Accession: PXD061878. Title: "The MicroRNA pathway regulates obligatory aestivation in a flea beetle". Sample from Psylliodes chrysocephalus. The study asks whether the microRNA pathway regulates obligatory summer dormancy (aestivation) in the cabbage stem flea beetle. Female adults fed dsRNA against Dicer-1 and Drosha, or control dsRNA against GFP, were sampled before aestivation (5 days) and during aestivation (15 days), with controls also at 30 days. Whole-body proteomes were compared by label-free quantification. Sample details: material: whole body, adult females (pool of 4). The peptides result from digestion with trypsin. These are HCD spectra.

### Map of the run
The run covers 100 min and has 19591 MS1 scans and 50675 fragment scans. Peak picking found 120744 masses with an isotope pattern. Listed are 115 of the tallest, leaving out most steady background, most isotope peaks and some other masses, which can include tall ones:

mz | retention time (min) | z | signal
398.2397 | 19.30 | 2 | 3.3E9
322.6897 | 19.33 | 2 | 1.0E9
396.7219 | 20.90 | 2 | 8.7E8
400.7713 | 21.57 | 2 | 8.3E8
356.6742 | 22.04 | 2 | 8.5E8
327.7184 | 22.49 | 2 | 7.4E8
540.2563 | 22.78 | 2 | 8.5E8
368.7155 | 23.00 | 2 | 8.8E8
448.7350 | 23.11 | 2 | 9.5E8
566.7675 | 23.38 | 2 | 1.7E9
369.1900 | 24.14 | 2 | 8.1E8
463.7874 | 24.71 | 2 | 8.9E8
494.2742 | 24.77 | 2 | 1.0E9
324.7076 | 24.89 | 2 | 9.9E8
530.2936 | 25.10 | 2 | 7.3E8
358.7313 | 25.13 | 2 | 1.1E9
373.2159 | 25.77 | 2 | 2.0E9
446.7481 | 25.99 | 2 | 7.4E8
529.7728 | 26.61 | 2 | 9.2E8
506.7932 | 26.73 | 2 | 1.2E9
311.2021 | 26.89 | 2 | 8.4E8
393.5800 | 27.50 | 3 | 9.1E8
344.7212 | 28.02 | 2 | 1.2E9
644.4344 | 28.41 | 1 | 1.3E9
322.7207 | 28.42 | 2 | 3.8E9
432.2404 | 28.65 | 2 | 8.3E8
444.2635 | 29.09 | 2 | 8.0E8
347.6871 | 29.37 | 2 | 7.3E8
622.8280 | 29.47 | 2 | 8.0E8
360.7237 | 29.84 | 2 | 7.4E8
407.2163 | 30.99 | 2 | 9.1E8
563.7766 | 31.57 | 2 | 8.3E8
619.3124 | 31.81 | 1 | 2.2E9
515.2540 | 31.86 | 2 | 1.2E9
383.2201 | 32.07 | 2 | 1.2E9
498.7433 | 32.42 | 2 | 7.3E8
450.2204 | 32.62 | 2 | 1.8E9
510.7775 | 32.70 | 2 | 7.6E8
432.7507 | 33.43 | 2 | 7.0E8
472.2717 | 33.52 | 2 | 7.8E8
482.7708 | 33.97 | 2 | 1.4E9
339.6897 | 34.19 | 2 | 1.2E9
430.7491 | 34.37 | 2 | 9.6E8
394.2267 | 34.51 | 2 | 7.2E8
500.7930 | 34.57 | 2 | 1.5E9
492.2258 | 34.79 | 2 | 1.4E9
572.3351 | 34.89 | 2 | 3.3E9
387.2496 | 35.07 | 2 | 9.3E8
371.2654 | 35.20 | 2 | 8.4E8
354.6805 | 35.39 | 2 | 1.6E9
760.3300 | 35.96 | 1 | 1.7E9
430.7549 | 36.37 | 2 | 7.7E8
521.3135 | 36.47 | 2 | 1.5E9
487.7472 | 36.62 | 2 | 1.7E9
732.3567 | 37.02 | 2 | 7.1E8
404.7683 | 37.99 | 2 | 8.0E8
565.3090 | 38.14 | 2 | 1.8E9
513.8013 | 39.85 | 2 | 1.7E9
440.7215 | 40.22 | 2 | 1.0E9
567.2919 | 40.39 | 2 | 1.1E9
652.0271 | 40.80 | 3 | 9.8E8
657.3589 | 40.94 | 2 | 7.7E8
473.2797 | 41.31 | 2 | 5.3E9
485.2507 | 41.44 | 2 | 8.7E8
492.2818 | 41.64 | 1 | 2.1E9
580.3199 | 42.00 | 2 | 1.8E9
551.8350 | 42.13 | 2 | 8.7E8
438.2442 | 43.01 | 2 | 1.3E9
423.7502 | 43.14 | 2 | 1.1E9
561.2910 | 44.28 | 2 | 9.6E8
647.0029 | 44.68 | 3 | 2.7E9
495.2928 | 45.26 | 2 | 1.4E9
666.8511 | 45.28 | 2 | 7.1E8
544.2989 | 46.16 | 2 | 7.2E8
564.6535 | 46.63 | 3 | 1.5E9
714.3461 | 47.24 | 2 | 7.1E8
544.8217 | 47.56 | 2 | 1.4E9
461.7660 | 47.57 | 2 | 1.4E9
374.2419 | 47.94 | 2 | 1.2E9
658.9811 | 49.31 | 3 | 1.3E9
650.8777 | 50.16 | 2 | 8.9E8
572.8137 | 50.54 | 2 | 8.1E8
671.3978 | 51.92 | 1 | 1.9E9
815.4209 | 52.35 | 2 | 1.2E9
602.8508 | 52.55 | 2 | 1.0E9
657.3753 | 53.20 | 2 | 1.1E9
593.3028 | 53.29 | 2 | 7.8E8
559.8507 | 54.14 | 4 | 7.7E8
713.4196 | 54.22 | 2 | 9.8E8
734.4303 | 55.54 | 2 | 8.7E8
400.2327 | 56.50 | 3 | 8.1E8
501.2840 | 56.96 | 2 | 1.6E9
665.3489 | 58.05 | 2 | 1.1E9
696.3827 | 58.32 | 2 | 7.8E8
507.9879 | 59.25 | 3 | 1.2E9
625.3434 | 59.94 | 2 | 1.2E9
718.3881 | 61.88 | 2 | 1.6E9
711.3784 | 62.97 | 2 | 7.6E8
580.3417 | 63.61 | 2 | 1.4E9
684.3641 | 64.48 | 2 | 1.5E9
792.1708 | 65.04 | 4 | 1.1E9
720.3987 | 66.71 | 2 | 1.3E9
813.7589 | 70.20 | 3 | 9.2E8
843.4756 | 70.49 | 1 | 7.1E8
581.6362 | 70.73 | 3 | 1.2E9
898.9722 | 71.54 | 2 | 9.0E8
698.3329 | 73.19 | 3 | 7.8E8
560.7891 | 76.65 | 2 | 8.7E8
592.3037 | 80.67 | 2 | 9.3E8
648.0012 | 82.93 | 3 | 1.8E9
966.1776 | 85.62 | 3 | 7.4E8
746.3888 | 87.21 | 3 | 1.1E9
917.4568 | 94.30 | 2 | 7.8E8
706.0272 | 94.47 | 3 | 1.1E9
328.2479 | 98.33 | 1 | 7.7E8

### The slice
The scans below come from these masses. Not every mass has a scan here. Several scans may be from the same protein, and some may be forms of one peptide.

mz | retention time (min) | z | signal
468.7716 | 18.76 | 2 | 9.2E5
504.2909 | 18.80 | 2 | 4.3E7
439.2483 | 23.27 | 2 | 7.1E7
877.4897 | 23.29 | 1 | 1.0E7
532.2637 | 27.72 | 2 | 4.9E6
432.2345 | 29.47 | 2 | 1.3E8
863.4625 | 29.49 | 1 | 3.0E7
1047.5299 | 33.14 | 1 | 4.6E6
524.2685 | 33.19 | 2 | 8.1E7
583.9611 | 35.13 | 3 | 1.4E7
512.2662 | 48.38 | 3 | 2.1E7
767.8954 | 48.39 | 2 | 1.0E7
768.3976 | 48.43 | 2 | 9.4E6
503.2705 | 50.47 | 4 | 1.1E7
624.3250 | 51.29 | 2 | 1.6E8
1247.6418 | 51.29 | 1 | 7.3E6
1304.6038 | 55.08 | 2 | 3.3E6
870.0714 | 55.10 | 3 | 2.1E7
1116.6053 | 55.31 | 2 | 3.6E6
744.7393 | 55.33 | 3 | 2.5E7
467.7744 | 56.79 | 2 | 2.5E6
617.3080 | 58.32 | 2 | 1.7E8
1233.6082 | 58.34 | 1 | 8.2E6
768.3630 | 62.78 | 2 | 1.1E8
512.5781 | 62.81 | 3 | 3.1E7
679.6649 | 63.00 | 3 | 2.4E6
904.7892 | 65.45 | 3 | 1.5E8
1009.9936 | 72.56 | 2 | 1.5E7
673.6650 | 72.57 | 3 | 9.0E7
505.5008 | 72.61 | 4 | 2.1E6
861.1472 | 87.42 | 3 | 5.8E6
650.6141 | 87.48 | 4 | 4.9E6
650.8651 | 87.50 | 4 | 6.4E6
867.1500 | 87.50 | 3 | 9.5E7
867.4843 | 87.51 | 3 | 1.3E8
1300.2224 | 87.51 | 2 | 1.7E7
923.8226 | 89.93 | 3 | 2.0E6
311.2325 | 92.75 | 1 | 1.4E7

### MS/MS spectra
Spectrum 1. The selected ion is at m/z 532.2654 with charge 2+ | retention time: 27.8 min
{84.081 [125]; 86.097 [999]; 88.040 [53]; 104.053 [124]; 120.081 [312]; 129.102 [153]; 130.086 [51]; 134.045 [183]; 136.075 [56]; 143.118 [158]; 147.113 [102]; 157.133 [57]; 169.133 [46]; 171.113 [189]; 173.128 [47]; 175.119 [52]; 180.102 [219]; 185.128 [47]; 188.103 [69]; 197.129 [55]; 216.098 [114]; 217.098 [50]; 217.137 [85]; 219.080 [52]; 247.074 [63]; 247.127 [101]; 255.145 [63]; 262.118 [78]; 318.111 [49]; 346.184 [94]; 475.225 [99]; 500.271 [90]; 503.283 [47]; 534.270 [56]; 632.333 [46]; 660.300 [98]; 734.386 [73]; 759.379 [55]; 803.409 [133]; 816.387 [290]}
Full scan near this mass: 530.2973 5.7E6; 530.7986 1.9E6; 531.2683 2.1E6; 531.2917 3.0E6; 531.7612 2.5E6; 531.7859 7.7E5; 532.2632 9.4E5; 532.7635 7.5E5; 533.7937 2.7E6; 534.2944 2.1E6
Ion assignments:
84.081 K-NH3 immonium
86.097 L/I immonium
104.053 M immonium
129.102 y1-H2O
130.086 y1-NH3
147.113 y1
197.129 b2-CH4SO
803.409 y7
Putative peptide: LM(+15.99)ANVEGWK 0.90
From: NADH dehydrogenase [ubiquinone] 1 alpha subcomplex subunit 13 (PSYICH_LOCUS1500, A0A9P0CHZ6)

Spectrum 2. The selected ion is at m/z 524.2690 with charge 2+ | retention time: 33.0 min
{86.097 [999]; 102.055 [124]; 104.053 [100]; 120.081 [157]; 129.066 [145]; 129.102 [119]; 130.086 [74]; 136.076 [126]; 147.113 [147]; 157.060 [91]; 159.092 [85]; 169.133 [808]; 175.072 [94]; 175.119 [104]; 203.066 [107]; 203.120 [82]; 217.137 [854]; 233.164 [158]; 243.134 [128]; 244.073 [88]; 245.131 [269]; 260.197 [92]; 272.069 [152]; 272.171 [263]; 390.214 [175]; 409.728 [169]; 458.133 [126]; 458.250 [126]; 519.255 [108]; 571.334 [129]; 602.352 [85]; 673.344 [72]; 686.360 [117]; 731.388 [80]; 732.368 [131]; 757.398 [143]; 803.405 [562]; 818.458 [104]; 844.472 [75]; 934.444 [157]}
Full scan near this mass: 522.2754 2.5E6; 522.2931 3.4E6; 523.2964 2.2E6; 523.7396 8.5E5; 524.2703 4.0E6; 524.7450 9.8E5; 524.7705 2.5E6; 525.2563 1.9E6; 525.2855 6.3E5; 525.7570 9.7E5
Ion assignments:
86.097 L/I immonium
102.055 E immonium
104.053 M immonium
129.102 y1-H2O
130.086 y1-NH3
147.113 y1
159.092 W immonium
217.137 a2
245.131 b2
390.214 y3
519.255 y4
732.368 y6
803.405 y7
934.444 y8
Putative peptide: LMANVEGWK 0.99
From: NADH dehydrogenase [ubiquinone] 1 alpha subcomplex subunit 13 (PSYICH_LOCUS1500, A0A9P0CHZ6)

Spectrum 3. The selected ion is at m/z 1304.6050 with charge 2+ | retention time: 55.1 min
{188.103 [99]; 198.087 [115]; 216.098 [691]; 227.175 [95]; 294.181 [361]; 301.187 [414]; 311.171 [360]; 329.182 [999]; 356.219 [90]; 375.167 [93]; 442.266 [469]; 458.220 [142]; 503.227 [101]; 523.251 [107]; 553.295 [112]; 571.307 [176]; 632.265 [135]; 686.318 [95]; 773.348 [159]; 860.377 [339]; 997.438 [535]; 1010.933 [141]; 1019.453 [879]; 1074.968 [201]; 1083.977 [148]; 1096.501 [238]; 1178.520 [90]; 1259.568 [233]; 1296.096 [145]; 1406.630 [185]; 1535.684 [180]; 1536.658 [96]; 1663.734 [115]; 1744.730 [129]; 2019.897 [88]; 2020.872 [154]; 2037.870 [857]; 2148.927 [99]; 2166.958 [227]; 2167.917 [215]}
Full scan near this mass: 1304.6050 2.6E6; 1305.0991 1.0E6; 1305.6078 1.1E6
Ion assignments:
188.103 a2
198.087 b2-H2O
216.098 b2
227.175 int. LI
294.181 y2
301.187 a3
311.171 b3-H2O
329.182 b3
356.219 int. LIE
375.167 int. PNY
442.266 b4
503.227 int. PNYQ
523.251 y4
553.295 b5-H2O
571.307 b5
632.265 int. PNYQE
686.318 y5
773.348 y6
860.377 y7
997.438 y8
1010.933 y16-NH3++
1019.453 y16++
1074.968 y17-H2O++
1083.977 y17++
1096.501 y9
1259.568 y10
1296.096 parent-NH3++
1406.630 y11
1535.684 y12
1663.734 y13
2019.897 y16-H2O
2020.872 y16-NH3
2148.927 y17-H2O
2166.958 y17
Putative peptide: NTLIEPNYQEFYVHSSYNDFK 0.99
From: NADH dehydrogenase [ubiquinone] 1 alpha subcomplex subunit 13 (PSYICH_LOCUS1500, A0A9P0CHZ6)

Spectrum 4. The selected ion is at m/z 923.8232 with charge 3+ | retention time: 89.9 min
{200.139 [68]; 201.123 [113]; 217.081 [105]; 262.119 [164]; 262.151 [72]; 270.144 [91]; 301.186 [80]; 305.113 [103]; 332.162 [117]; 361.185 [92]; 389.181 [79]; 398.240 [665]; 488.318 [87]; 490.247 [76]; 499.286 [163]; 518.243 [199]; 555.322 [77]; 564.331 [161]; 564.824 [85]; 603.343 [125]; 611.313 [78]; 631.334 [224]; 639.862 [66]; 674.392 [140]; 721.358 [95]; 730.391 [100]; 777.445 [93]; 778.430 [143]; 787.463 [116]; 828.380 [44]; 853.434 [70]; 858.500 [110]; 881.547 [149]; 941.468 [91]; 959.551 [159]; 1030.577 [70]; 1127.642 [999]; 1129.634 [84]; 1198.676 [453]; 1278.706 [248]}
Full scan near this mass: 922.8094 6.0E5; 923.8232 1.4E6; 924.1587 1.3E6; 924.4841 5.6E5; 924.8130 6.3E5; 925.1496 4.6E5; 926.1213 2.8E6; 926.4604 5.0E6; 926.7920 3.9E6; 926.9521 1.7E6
Ion assignments:
201.123 b2
262.151 y2
270.144 int. PAT
332.162 b3
490.247 a4
518.243 b4
555.322 y11-H2O++
564.331 y11++
603.343 y5
631.334 b5
674.392 y6
730.391 b6
777.445 y15++
787.463 y7
858.500 y8
959.551 y9
1030.577 y10
1127.642 y11
1198.676 y12
Putative peptide: SLMWIVEQSAAQNIAPATALAD(+14.02)IVSR 0.65 or SLMWIVEQSAAQNIAPATALADIVSR(+14.02) 0.15 or anything else 0.20
From: Uncharacterized protein (PSYICH_LOCUS7289, A0A9P0CZD6), if the peptide is right

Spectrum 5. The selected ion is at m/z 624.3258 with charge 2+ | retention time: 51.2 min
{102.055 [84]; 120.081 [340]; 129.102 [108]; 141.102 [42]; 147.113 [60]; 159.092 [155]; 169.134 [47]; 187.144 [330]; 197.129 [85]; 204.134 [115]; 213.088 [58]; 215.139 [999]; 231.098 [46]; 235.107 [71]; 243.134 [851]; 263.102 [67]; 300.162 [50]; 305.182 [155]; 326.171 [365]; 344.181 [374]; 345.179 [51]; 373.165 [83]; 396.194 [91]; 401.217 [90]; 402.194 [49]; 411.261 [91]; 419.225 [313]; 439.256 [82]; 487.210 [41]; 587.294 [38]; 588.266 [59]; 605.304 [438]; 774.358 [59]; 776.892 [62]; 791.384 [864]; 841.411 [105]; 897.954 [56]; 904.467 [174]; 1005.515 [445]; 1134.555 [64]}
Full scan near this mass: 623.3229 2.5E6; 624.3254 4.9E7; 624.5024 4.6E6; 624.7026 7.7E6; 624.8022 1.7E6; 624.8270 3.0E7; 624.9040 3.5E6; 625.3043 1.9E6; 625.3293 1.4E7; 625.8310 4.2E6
Ion assignments:
102.055 E immonium
129.102 y1-H2O
147.113 y1
159.092 W immonium
204.134 y2
213.088 int. ET-H2O
215.139 a2
231.098 int. ET
243.134 b2
305.182 y3
326.171 b3-H2O
344.181 b3
373.165 int. WW
396.194 y6++
401.217 y4-H2O
402.194 y4-NH3
419.225 y4
439.256 b4-H2O
487.210 int. WWN
587.294 y5-H2O
605.304 y5
774.358 y6-NH3
791.384 y6
904.467 y7
1005.515 y8
1134.555 y9
Putative peptide: LETIWWNTGK 0.99
From: Uncharacterized protein (PSYICH_LOCUS2310, A0A9P0G453)

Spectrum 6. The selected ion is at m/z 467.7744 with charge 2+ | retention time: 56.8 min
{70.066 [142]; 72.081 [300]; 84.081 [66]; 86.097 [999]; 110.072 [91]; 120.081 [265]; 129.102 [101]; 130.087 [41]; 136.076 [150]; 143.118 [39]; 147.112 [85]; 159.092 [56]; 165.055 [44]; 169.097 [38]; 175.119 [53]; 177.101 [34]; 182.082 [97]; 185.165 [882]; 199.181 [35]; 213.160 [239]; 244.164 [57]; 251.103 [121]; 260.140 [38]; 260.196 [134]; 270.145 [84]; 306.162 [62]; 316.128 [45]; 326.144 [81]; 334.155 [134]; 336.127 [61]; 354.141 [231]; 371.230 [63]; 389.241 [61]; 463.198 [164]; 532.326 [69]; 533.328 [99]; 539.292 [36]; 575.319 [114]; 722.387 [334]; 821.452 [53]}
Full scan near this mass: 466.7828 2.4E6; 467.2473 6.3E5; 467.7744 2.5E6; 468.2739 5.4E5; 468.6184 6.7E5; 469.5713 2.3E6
Ion assignments:
72.081 V immonium
84.081 K-NH3 immonium
86.097 L/I immonium
120.081 F immonium
129.102 y1-H2O
130.087 y1-NH3
147.112 y1
159.092 W immonium
185.165 a2
213.160 b2
260.196 y2
306.162 int. FW-CO
316.128 int. WE
334.155 int. FW
371.230 y3-H2O
389.241 y3
463.198 int. FWE
575.319 y4
722.387 y5
821.452 y6
Putative peptide: LVFWEIK 0.99
From: Uncharacterized protein (PSYICH_LOCUS7289, A0A9P0CZD6)

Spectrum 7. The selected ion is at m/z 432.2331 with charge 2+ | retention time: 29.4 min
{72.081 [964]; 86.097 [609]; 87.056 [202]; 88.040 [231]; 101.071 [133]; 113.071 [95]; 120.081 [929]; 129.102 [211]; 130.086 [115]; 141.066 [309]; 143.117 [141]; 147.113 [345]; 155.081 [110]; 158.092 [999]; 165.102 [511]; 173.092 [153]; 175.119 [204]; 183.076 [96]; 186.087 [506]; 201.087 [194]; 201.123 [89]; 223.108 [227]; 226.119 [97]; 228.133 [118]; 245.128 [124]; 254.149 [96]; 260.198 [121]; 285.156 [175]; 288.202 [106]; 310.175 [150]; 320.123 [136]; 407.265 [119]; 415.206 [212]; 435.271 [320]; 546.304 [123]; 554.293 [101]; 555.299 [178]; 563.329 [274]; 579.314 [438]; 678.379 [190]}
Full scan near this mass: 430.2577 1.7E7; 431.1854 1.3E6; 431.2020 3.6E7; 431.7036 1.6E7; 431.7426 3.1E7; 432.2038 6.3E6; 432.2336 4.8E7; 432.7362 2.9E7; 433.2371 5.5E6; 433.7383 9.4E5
Ion assignments:
72.081 V immonium
86.097 L/I immonium
87.056 a1
88.040 D immonium
120.081 F immonium
129.102 y1-H2O
130.086 y1-NH3
147.113 y1
158.092 a2
186.087 b2
228.133 int. AVG
260.198 y2
285.156 b3
320.123 int. GDF
407.265 y3
579.314 y5
678.379 y6
Putative peptide: NAVGDFIK 0.99
From: Uncharacterized protein (PSYICH_LOCUS2310, A0A9P0G453)

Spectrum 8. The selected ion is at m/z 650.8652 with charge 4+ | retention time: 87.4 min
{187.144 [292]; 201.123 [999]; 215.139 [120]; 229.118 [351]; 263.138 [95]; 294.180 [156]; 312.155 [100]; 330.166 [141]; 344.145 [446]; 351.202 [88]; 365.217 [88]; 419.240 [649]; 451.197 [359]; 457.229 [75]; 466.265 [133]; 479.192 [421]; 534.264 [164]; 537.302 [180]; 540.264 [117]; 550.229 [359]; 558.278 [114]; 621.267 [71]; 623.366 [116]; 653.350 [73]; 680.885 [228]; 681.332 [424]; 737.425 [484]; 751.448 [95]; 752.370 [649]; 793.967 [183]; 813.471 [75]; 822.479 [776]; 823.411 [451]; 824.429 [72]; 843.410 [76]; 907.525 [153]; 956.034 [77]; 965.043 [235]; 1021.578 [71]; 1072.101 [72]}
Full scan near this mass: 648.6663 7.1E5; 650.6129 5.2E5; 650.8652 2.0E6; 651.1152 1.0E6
Ion assignments:
187.144 int. IT-CO
201.123 a2
215.139 int. IT
229.118 b2
294.180 y2
312.155 int. DIT-H2O
330.166 int. DIT
344.145 b3
365.217 y3
457.229 b4
466.265 y4
537.302 y5
540.264 b5-H2O
558.278 b5
623.366 y12++
653.350 b6-H2O
680.885 y13++
737.425 y14++
793.967 y15++
813.471 y16-H2O++
822.479 y8
843.410 b8
907.525 y18++
956.034 y19-H2O++
965.043 y19++
1021.578 y20++
1072.101 y21++
Putative peptide: DLDITIDGLGLIDRPVAATLATAFK selected as M+1 0.99
From: Uncharacterized protein (PSYICH_LOCUS2310, A0A9P0G453)

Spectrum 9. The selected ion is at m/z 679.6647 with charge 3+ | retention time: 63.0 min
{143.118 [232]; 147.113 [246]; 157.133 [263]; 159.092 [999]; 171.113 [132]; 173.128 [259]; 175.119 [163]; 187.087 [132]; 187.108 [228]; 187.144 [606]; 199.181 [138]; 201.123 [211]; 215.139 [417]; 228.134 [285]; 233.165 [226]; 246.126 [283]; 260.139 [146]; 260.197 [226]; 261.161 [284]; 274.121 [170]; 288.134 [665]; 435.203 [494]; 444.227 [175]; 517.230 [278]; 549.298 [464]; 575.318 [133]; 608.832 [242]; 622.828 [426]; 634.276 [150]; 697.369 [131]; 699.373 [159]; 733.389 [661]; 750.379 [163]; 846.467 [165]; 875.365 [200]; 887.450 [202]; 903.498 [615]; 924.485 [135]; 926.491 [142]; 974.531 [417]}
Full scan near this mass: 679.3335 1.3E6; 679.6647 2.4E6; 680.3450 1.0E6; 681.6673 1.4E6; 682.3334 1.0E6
Ion assignments:
147.113 y1
159.092 W immonium
228.134 b2
260.197 y2
575.318 y4
733.389 y6
846.467 y7
875.365 b7
903.498 y8
974.531 y9
Putative peptide: INFHDM(+15.99)TWAGLGTWELK selected as M+2 0.99
From: Uncharacterized protein (PSYICH_LOCUS2310, A0A9P0G453)

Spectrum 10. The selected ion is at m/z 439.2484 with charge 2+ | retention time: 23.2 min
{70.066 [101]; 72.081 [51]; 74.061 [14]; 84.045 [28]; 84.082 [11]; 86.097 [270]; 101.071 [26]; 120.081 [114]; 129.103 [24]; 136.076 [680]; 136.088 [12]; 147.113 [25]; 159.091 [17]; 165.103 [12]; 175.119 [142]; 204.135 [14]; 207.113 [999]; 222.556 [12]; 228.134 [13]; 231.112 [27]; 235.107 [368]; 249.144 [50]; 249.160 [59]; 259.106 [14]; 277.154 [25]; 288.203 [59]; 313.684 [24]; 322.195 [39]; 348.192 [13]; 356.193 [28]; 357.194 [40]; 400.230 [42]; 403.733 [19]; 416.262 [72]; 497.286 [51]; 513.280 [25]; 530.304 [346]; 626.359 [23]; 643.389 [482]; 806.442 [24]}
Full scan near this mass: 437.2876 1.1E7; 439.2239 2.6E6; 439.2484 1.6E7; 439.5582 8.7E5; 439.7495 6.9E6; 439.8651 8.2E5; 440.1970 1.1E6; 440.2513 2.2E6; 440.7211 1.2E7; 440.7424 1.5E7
Ion assignments:
84.045 Q-NH3 immonium
86.097 L/I immonium
101.071 Q immonium
136.076 Y immonium
175.119 y1
207.113 a2
228.134 int. LN
235.107 b2
249.160 int. YL-CO
277.154 int. YL
288.203 y2
313.684 y5-NH3++
322.195 y5++
348.192 b3
356.193 int. LNQ
403.733 y6++
416.262 y3
513.280 y4-NH3
530.304 y4
626.359 y5-NH3
643.389 y5
Putative peptide: AYLNQLR 0.99
From: NADH dehydrogenase [ubiquinone] 1 alpha subcomplex subunit 13 (PSYICH_LOCUS1500, A0A9P0CHZ6)

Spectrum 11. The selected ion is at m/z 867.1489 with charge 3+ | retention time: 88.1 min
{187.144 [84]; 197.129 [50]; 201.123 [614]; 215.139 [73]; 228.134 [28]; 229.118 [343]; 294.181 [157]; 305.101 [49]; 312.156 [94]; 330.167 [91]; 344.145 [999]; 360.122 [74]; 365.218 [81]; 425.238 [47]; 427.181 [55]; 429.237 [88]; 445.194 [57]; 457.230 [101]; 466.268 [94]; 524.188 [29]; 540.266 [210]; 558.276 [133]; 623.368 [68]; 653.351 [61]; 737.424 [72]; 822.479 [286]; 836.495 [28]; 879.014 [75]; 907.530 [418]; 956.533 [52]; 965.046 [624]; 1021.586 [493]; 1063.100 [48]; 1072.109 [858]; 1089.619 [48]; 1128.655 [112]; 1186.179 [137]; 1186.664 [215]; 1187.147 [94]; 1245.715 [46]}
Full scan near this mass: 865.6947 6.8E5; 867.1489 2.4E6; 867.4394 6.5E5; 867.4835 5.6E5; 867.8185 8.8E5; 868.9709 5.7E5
Ion assignments:
187.144 int. IT-CO
197.129 int. PV
201.123 a2
215.139 int. IT
228.134 int. GLG
229.118 b2
294.181 y2
312.156 int. DIT-H2O
330.167 int. DIT
344.145 b3
365.218 y3
429.237 a4
457.230 b4
466.268 y4
540.266 b5-H2O
558.276 b5
623.368 y12++
653.351 b6-H2O
737.424 y14++
822.479 y8
879.014 y17++
907.530 y18++
956.533 y19-NH3++
965.046 y19++
1021.586 y20++
1063.100 y21-H2O++
1072.109 y21++
1089.619 y11
1128.655 y22++
1186.179 y23++
1245.715 y12
Putative peptide: DLDITIDGLGLIDRPVAATLATAFK 0.99
From: Uncharacterized protein (PSYICH_LOCUS2310, A0A9P0G453)

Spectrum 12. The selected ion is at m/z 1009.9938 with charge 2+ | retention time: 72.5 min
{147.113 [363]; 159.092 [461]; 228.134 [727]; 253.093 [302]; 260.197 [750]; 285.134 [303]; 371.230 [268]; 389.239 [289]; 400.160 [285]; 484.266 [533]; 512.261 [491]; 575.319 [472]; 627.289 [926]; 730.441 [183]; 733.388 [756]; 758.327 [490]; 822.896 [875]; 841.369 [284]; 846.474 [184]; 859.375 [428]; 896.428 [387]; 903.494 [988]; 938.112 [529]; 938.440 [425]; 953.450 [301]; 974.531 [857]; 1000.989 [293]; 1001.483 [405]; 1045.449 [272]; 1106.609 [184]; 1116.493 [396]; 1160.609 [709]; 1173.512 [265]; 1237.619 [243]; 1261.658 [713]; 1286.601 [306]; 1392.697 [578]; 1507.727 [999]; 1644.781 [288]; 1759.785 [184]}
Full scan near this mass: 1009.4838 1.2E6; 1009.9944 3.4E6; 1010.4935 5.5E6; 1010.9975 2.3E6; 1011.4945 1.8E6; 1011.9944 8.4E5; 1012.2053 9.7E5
Ion assignments:
147.113 y1
159.092 W immonium
228.134 b2
253.093 int. HD
260.197 y2
285.134 int. FH
371.230 y3-H2O
389.239 y3
400.160 int. FHD
484.266 a4
512.261 b4
575.319 y4
627.289 b5
733.388 y6
758.327 b6
822.896 y14++
841.369 b7-H2O
846.474 y7
859.375 b7
896.428 y15++
903.494 y8
953.450 y16++
974.531 y9
1000.989 parent-H2O++
1001.483 parent-NH3++
1045.449 b8
1116.493 b9
1160.609 y10
1173.512 b10
1261.658 y11
1286.601 b11
1392.697 y12
1507.727 y13
1644.781 y14
1759.785 b15
Putative peptide: INFHDMTWAGLGTWELK 0.99
From: Uncharacterized protein (PSYICH_LOCUS2310, A0A9P0G453)

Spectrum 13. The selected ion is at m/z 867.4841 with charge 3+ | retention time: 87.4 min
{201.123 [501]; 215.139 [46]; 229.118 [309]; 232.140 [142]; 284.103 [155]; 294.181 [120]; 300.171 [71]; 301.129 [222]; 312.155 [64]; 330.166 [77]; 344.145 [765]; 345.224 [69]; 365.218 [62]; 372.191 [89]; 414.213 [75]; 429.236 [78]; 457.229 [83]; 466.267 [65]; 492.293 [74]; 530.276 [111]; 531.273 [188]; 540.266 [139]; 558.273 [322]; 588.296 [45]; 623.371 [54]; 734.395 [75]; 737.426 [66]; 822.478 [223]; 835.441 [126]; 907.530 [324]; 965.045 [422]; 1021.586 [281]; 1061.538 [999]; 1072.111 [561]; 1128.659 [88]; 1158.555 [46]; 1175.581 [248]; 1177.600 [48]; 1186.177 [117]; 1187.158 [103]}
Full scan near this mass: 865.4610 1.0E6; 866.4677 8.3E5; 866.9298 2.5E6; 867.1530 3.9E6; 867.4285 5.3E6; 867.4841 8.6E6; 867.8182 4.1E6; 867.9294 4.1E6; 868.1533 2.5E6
Ion assignments:
201.123 a2
215.139 int. IT
229.118 b2
294.181 y2
312.155 int. DIT-H2O
330.166 int. DIT
344.145 b3
365.218 y3
429.236 a4
457.229 b4
466.267 y4
540.266 b5-H2O
558.273 b5
623.371 y12++
737.426 y14++
822.478 y8
907.530 y18++
965.045 y19++
1021.586 y20++
1072.111 y21++
1128.659 y22++
Putative peptide: DLDITIDGLGLIDRPVAATLATAFK selected as M+1 0.99
From: Uncharacterized protein (PSYICH_LOCUS2310, A0A9P0G453)

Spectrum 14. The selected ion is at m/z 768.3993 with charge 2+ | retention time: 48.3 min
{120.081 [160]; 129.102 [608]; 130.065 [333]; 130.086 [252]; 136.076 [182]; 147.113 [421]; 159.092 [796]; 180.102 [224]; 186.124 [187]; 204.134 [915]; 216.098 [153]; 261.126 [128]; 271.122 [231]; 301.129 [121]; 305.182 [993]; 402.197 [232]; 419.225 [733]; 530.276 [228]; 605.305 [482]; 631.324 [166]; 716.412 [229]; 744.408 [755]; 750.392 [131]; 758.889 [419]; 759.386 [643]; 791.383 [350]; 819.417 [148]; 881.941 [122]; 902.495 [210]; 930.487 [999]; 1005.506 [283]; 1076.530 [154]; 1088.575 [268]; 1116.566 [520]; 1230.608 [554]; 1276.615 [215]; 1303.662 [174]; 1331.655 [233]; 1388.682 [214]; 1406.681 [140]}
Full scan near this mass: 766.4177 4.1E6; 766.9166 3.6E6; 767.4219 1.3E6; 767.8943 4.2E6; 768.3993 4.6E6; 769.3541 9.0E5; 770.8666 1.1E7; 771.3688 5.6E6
Ion assignments:
129.102 y1-H2O
130.086 y1-NH3
147.113 y1
159.092 W immonium
186.124 y2-H2O
204.134 y2
216.098 int. NT
271.122 b2-NH3
301.129 int. WN
305.182 y3
402.197 y4-NH3
419.225 y4
530.276 b4
605.305 y5
631.324 b5
716.412 a6
744.408 b6
758.889 parent-H2O++
759.386 parent-NH3++
791.383 y6
902.495 a7
930.487 b7
1005.506 y8
1088.575 a8
1116.566 b8
1230.608 b9
1303.662 a10
1331.655 b10
1388.682 b11
Putative peptide: MRLETIWWNTGK selected as M+1 0.99
From: Uncharacterized protein (PSYICH_LOCUS2310, A0A9P0G453)

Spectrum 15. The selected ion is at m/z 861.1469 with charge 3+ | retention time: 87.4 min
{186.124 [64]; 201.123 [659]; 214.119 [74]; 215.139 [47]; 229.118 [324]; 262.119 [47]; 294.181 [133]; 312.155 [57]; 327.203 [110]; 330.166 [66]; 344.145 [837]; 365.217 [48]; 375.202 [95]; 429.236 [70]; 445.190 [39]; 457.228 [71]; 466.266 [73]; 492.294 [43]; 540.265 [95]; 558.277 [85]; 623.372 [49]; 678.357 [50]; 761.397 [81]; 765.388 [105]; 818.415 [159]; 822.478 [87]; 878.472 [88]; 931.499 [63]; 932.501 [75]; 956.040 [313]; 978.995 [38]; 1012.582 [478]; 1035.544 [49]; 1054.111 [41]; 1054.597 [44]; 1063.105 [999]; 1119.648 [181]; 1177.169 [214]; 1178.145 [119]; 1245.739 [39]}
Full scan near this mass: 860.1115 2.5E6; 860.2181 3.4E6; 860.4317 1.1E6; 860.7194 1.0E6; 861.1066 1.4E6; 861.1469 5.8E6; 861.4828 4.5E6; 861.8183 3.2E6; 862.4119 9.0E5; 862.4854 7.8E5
Ion assignments:
201.123 a2
215.139 int. IT
229.118 b2
294.181 y2
312.155 int. TID(-18.01)
330.166 int. DIT
344.145 b3
365.217 y3
429.236 a4
457.228 b4
466.266 y4
540.265 b5-H2O
558.277 b5
623.372 y12++
822.478 y8
956.040 y19++
1012.582 y20++
1054.597 y21-NH3++
1063.105 y21++
1119.648 y22++
1177.169 y23++
1245.739 y12
Putative peptide: DLDITID(-18.01)GLGLIDRPVAATLATAFK 0.20 or DLDITIDGLGLID(-18.01)RPVAATLATAFK 0.20 or anything else 0.60
From: Uncharacterized protein (PSYICH_LOCUS2310, A0A9P0G453), if the peptide is right

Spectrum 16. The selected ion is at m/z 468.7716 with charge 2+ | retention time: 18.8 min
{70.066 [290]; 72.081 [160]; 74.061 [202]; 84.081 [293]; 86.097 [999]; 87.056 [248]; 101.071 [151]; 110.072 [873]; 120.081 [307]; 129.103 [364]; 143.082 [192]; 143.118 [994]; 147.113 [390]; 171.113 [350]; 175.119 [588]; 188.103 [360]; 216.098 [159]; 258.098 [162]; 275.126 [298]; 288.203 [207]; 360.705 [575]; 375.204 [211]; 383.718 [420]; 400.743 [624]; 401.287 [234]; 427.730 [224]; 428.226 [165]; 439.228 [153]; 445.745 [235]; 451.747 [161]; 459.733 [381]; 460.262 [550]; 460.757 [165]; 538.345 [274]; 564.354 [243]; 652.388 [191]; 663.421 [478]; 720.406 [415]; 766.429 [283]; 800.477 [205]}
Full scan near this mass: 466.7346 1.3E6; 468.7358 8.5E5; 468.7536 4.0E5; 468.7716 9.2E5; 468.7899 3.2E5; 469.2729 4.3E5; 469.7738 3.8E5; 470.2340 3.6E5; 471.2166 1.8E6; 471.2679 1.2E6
Ion assignments:
86.097 L/I immonium
87.056 N immonium
110.072 H immonium
143.118 a2
171.113 b2
175.119 y1
288.203 y2
375.204 y6-NH3++
383.718 y6++
401.287 y3
460.262 parent-NH3++
538.345 y4
652.388 y5
766.429 y6
Putative peptide: GLNNHLIR 0.99
From: Uncharacterized protein (PSYICH_LOCUS2310, A0A9P0G453)

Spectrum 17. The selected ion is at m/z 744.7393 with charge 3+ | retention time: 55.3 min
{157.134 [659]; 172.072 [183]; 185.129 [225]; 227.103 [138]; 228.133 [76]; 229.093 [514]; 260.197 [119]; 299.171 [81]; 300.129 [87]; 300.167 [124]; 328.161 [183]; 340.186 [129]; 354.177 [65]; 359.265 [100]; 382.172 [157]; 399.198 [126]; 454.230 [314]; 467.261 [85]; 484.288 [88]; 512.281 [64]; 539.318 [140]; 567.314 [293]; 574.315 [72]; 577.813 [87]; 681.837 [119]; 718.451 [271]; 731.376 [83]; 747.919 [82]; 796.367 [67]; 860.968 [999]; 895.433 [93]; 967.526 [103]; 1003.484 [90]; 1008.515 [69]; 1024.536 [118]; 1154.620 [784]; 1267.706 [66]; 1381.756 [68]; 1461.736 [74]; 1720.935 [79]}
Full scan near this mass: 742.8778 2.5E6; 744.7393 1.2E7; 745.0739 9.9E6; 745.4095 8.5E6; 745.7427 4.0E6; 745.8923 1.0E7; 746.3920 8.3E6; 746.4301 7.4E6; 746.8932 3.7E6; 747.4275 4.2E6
Ion assignments:
157.134 a2
172.072 int. NG
185.129 b2
227.103 int. PE
228.133 int. IN
229.093 int. NGG
260.197 y2
299.171 b3
328.161 int. NGGV
340.186 int. PEL
359.265 y3
454.230 int. PELN
484.288 a6
512.281 b6
567.314 int. PELNI
577.813 y10++
718.451 y6
747.919 y13++
860.968 y15++
967.526 y18++
1024.536 y19++
1154.620 y10
1267.706 y11
1381.756 y12
1720.935 y15
Putative peptide: AINGGVPELNIPSHDPYVVIK 0.99
From: Uncharacterized protein (PSYICH_LOCUS2310, A0A9P0G453)

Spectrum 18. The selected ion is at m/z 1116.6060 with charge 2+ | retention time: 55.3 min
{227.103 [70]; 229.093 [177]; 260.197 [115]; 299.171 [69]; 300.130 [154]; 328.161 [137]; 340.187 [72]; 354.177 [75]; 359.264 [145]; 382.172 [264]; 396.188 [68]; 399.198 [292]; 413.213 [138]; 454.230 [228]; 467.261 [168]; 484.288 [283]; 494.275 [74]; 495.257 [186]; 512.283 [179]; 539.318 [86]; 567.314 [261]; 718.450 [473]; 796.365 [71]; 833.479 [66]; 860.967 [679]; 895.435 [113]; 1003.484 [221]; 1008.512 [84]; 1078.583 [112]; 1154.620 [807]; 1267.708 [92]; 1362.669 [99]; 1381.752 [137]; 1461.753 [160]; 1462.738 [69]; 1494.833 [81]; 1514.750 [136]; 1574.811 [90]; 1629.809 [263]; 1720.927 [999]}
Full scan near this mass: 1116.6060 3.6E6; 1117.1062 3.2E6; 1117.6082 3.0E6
The same neutral mass as scan 17, in a different charge state and at about the same time. The peaks in common include that scan's y2, y3, y6, y10, y11, y12, y15 and y15++.
Ion assignments:
227.103 int. PE
229.093 int. NGG
260.197 y2
299.171 b3
328.161 int. NGGV
340.187 int. PEL
359.264 y3
396.188 b5-NH3
413.213 b5
454.230 int. PELN
484.288 a6
494.275 b6-H2O
495.257 b6-NH3
512.283 b6
567.314 int. PELNI
718.450 y6
833.479 y7
860.967 y15++
1078.583 b11
1154.620 y10
1267.708 y11
1381.752 y12
1494.833 y13
1514.750 b15
1720.927 y15
Putative peptide: AINGGVPELNIPSHDPYVVIK 0.99
From: Uncharacterized protein (PSYICH_LOCUS2310, A0A9P0G453)

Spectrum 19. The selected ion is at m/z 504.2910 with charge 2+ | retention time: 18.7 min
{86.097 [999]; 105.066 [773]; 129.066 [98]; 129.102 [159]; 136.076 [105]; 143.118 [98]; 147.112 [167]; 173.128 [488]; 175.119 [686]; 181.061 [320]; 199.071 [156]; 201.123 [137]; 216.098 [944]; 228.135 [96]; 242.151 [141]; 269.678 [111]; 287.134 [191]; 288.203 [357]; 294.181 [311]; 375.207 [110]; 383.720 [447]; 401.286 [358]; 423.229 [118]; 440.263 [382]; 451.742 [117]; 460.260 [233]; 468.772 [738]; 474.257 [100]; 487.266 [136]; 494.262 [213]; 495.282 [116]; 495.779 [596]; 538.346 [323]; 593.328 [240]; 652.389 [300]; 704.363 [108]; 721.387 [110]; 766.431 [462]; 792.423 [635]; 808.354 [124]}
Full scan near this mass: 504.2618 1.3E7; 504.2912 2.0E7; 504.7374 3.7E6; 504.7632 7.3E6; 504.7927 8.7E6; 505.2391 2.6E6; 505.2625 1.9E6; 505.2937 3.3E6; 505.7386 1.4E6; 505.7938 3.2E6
Compared with scan 16, the neutral mass is about 71.04 Da heavier. The peaks in common include that scan's y1, y2, y3, y4, y5, y6 and y6++. Shifted by that mass: that scan's b2 to 242.151 (b3 here).
Ion assignments:
86.097 L/I immonium
129.066 b2
175.119 y1
228.135 int. LN
242.151 b3
269.678 y4++
288.203 y2
375.207 y6-NH3++
383.720 y6++
401.286 y3
440.263 y7++
460.260 y8-NH3++
468.772 y8++
495.282 parent-H2O++
495.779 parent-NH3++
538.346 y4
652.389 y5
766.431 y6
Putative peptide: AGLNNHLIR 0.99
From: Uncharacterized protein (PSYICH_LOCUS2310, A0A9P0G453)

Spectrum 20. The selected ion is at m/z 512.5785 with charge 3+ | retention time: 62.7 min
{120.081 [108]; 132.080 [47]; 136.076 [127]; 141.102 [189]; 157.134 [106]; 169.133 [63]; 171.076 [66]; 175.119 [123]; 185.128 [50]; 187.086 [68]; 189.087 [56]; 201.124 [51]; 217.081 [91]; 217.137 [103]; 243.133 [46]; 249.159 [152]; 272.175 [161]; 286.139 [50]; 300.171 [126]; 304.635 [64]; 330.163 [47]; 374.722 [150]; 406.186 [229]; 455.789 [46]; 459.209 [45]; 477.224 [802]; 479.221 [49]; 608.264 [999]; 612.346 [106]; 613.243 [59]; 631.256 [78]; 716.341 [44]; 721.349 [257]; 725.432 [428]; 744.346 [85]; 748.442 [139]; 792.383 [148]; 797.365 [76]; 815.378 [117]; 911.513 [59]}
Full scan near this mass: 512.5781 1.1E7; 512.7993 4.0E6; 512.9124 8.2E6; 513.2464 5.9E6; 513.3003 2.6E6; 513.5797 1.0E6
Ion assignments:
157.134 int. LA-CO
175.119 y1
185.128 int. LA
189.087 a2
217.081 b2
243.133 int. LE
286.139 int. DGL
304.635 y5++
330.163 b3
406.186 y3
459.209 b4
477.224 y4
608.264 y5
613.243 b6-H2O
631.256 b6
716.341 a7
721.349 y6
744.346 b7
792.383 y7
797.365 b8-H2O
815.378 b8
Putative peptide: TDLEDGLAIMAC(+57.02)AR 0.99
From: Uncharacterized protein (PSYICH_LOCUS2310, A0A9P0G453)

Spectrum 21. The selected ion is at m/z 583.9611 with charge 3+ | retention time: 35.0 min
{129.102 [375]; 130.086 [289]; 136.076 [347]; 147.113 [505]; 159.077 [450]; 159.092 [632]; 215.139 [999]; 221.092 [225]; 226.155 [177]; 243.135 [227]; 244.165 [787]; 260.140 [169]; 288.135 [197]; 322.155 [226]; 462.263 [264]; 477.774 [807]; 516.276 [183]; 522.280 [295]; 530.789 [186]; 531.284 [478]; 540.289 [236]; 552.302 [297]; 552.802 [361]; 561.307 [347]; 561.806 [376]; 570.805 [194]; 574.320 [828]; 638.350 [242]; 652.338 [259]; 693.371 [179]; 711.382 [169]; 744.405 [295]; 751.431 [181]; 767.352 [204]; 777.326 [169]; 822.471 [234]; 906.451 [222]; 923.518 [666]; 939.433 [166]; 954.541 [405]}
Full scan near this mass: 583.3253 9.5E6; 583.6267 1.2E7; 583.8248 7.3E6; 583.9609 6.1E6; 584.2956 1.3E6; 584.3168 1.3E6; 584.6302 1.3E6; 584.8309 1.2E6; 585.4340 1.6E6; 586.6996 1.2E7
Ion assignments:
129.102 y1-H2O
130.086 y1-NH3
136.076 Y immonium
147.113 y1
159.077 b2
159.092 W immonium
226.155 y2-H2O
244.165 y2
477.774 y8++
561.806 y10-H2O++
570.805 y10++
652.338 y11++
711.382 int. PIYHTV
744.405 y6
777.326 b7-H2O
954.541 y8
Putative peptide: TGTWYGEPIYHTVPK selected as M+1 0.99
From: NADH dehydrogenase [ubiquinone] 1 alpha subcomplex subunit 13 (PSYICH_LOCUS1500, A0A9P0CHZ6)

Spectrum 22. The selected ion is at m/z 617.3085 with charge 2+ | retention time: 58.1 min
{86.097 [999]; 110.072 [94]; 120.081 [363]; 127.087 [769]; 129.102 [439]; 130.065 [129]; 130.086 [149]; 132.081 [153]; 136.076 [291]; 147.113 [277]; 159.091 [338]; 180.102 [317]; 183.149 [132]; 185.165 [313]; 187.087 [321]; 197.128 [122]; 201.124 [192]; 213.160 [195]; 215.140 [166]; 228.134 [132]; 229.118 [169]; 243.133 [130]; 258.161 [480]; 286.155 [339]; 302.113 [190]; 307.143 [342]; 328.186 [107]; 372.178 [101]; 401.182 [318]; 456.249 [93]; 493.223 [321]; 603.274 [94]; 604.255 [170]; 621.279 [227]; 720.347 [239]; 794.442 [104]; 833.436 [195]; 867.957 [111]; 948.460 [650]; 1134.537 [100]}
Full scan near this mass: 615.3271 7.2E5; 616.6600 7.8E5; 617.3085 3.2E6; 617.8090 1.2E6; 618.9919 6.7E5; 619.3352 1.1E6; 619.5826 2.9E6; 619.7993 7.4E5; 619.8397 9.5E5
Ion assignments:
86.097 L/I immonium
129.102 y1-H2O
130.086 y1-NH3
147.113 y1
159.091 W immonium
185.165 int. LV-CO
201.124 int. DL-CO
213.160 int. LV
228.134 int. VQ
229.118 int. DL
258.161 a2
286.155 b2
302.113 int. WD
307.143 y2
328.186 int. DLV
401.182 b3
493.223 y3
603.274 y4-H2O
604.255 y4-NH3
621.279 y4
720.347 y5
833.436 y6
948.460 y7
1134.537 y8
Putative peptide: VWDLVQWC(+57.02)K 0.99
From: Uncharacterized protein (PSYICH_LOCUS2310, A0A9P0G453)

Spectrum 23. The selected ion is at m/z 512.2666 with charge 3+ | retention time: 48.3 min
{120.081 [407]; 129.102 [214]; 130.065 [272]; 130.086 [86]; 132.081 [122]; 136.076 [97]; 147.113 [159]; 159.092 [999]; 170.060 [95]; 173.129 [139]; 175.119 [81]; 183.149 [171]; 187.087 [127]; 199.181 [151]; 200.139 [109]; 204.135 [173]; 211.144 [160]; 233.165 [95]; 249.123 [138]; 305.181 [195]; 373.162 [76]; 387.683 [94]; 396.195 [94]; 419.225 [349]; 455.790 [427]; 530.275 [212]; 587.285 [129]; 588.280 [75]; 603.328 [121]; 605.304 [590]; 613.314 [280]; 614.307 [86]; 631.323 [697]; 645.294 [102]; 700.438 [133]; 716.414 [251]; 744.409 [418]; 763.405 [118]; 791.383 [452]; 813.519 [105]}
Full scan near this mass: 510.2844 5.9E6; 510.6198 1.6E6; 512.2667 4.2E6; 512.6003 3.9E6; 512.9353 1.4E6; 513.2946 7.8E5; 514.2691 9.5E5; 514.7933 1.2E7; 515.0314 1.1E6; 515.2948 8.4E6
Compared with scan 5, this peptide measures about 287.14 Da heavier. Shared peaks include that scan's y1, y2, y3, y4, y5, y6 and y6++. Shifted by that mass: scan 5's b2 to 530.275 (b4 here), b3 to 631.323 (b5 here).
Ion assignments:
129.102 y1-H2O
130.086 y1-NH3
147.113 y1
159.092 W immonium
204.135 y2
305.181 y3
387.683 y6-NH3++
396.195 y6++
419.225 y4
530.275 b4
588.280 y5-NH3
603.328 a5
605.304 y5
613.314 b5-H2O
631.323 b5
716.414 a6
744.409 b6
791.383 y6
Putative peptide: MRLETIWWNTGK 0.99
From: Uncharacterized protein (PSYICH_LOCUS2310, A0A9P0G453)

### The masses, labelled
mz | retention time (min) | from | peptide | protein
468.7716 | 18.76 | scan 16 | GLNNHLIR | Uncharacterized protein (A0A9P0G453)
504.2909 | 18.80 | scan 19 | AGLNNHLIR | Uncharacterized protein (A0A9P0G453)
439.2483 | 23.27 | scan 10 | AYLNQLR | NADH dehydrogenase [ubiquinone] 1 alpha subcomplex subunit 13 (A0A9P0CHZ6)
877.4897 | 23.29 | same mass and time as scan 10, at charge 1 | AYLNQLR | NADH dehydrogenase [ubiquinone] 1 alpha subcomplex subunit 13 (A0A9P0CHZ6)
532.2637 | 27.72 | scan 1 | LM(+15.99)ANVEGWK | NADH dehydrogenase [ubiquinone] 1 alpha subcomplex subunit 13 (A0A9P0CHZ6)
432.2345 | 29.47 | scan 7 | NAVGDFIK | Uncharacterized protein (A0A9P0G453)
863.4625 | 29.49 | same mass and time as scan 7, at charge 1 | NAVGDFIK | Uncharacterized protein (A0A9P0G453)
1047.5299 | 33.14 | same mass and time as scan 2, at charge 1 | LMANVEGWK | NADH dehydrogenase [ubiquinone] 1 alpha subcomplex subunit 13 (A0A9P0CHZ6)
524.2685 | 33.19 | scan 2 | LMANVEGWK | NADH dehydrogenase [ubiquinone] 1 alpha subcomplex subunit 13 (A0A9P0CHZ6)
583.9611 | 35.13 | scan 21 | TGTWYGEPIYHTVPK selected as M+1 | NADH dehydrogenase [ubiquinone] 1 alpha subcomplex subunit 13 (A0A9P0CHZ6)
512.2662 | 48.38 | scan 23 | MRLETIWWNTGK | Uncharacterized protein (A0A9P0G453)
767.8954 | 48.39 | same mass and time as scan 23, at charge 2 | MRLETIWWNTGK | Uncharacterized protein (A0A9P0G453)
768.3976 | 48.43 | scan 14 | MRLETIWWNTGK selected as M+1 | Uncharacterized protein (A0A9P0G453)
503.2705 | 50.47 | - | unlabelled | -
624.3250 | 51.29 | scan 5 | LETIWWNTGK | Uncharacterized protein (A0A9P0G453)
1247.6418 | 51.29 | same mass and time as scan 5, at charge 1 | LETIWWNTGK | Uncharacterized protein (A0A9P0G453)
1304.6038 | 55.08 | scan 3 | NTLIEPNYQEFYVHSSYNDFK | NADH dehydrogenase [ubiquinone] 1 alpha subcomplex subunit 13 (A0A9P0CHZ6)
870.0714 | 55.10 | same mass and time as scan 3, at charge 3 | NTLIEPNYQEFYVHSSYNDFK | NADH dehydrogenase [ubiquinone] 1 alpha subcomplex subunit 13 (A0A9P0CHZ6)
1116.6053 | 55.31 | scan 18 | AINGGVPELNIPSHDPYVVIK | Uncharacterized protein (A0A9P0G453)
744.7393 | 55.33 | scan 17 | AINGGVPELNIPSHDPYVVIK | Uncharacterized protein (A0A9P0G453)
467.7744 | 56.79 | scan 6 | LVFWEIK | Uncharacterized protein (A0A9P0CZD6)
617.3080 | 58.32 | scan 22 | VWDLVQWC(+57.02)K | Uncharacterized protein (A0A9P0G453)
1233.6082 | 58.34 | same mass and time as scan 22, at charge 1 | VWDLVQWC(+57.02)K | Uncharacterized protein (A0A9P0G453)
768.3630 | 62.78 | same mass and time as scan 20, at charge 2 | TDLEDGLAIMAC(+57.02)AR | Uncharacterized protein (A0A9P0G453)
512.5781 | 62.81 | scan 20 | TDLEDGLAIMAC(+57.02)AR | Uncharacterized protein (A0A9P0G453)
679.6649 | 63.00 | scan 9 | INFHDM(+15.99)TWAGLGTWELK selected as M+2 | Uncharacterized protein (A0A9P0G453)
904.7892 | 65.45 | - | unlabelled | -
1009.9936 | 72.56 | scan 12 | INFHDMTWAGLGTWELK | Uncharacterized protein (A0A9P0G453)
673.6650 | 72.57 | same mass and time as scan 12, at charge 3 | INFHDMTWAGLGTWELK | Uncharacterized protein (A0A9P0G453)
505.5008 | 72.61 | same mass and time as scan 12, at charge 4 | INFHDMTWAGLGTWELK | Uncharacterized protein (A0A9P0G453)
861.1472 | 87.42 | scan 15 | DLDITID(-18.01)GLGLIDRPVAATLATAFK (only a guess) | Uncharacterized protein (A0A9P0G453), if the peptide is right
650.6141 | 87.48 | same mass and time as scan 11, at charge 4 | DLDITIDGLGLIDRPVAATLATAFK | Uncharacterized protein (A0A9P0G453)
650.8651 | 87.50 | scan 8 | DLDITIDGLGLIDRPVAATLATAFK selected as M+1 | Uncharacterized protein (A0A9P0G453)
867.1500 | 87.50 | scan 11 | DLDITIDGLGLIDRPVAATLATAFK | Uncharacterized protein (A0A9P0G453)
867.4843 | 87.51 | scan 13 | DLDITIDGLGLIDRPVAATLATAFK selected as M+1 | Uncharacterized protein (A0A9P0G453)
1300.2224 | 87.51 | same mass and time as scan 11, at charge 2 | DLDITIDGLGLIDRPVAATLATAFK | Uncharacterized protein (A0A9P0G453)
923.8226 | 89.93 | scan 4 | SLMWIVEQSAAQNIAPATALAD(+14.02)IVSR (uncertain) | Uncharacterized protein (A0A9P0CZD6), if the peptide is right
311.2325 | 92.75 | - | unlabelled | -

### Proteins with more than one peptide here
- Scans 1, 2, 3, 10 and 21: 4 peptides of NADH dehydrogenase [ubiquinone] 1 alpha subcomplex subunit 13 (PSYICH_LOCUS1500, A0A9P0CHZ6). These scans cover residues 83-89 and 98-142 of its 151 residues.
- Scans 5, 7, 8, 9, 11, 12, 13, 14, 16, 17, 18, 19, 20, 22 and 23: 10 peptides of Uncharacterized protein (PSYICH_LOCUS2310, A0A9P0G453). These scans cover residues 19-32, 34-54, 72-88 and 171-233 of its 242 residues. Scan 15 may belong here too.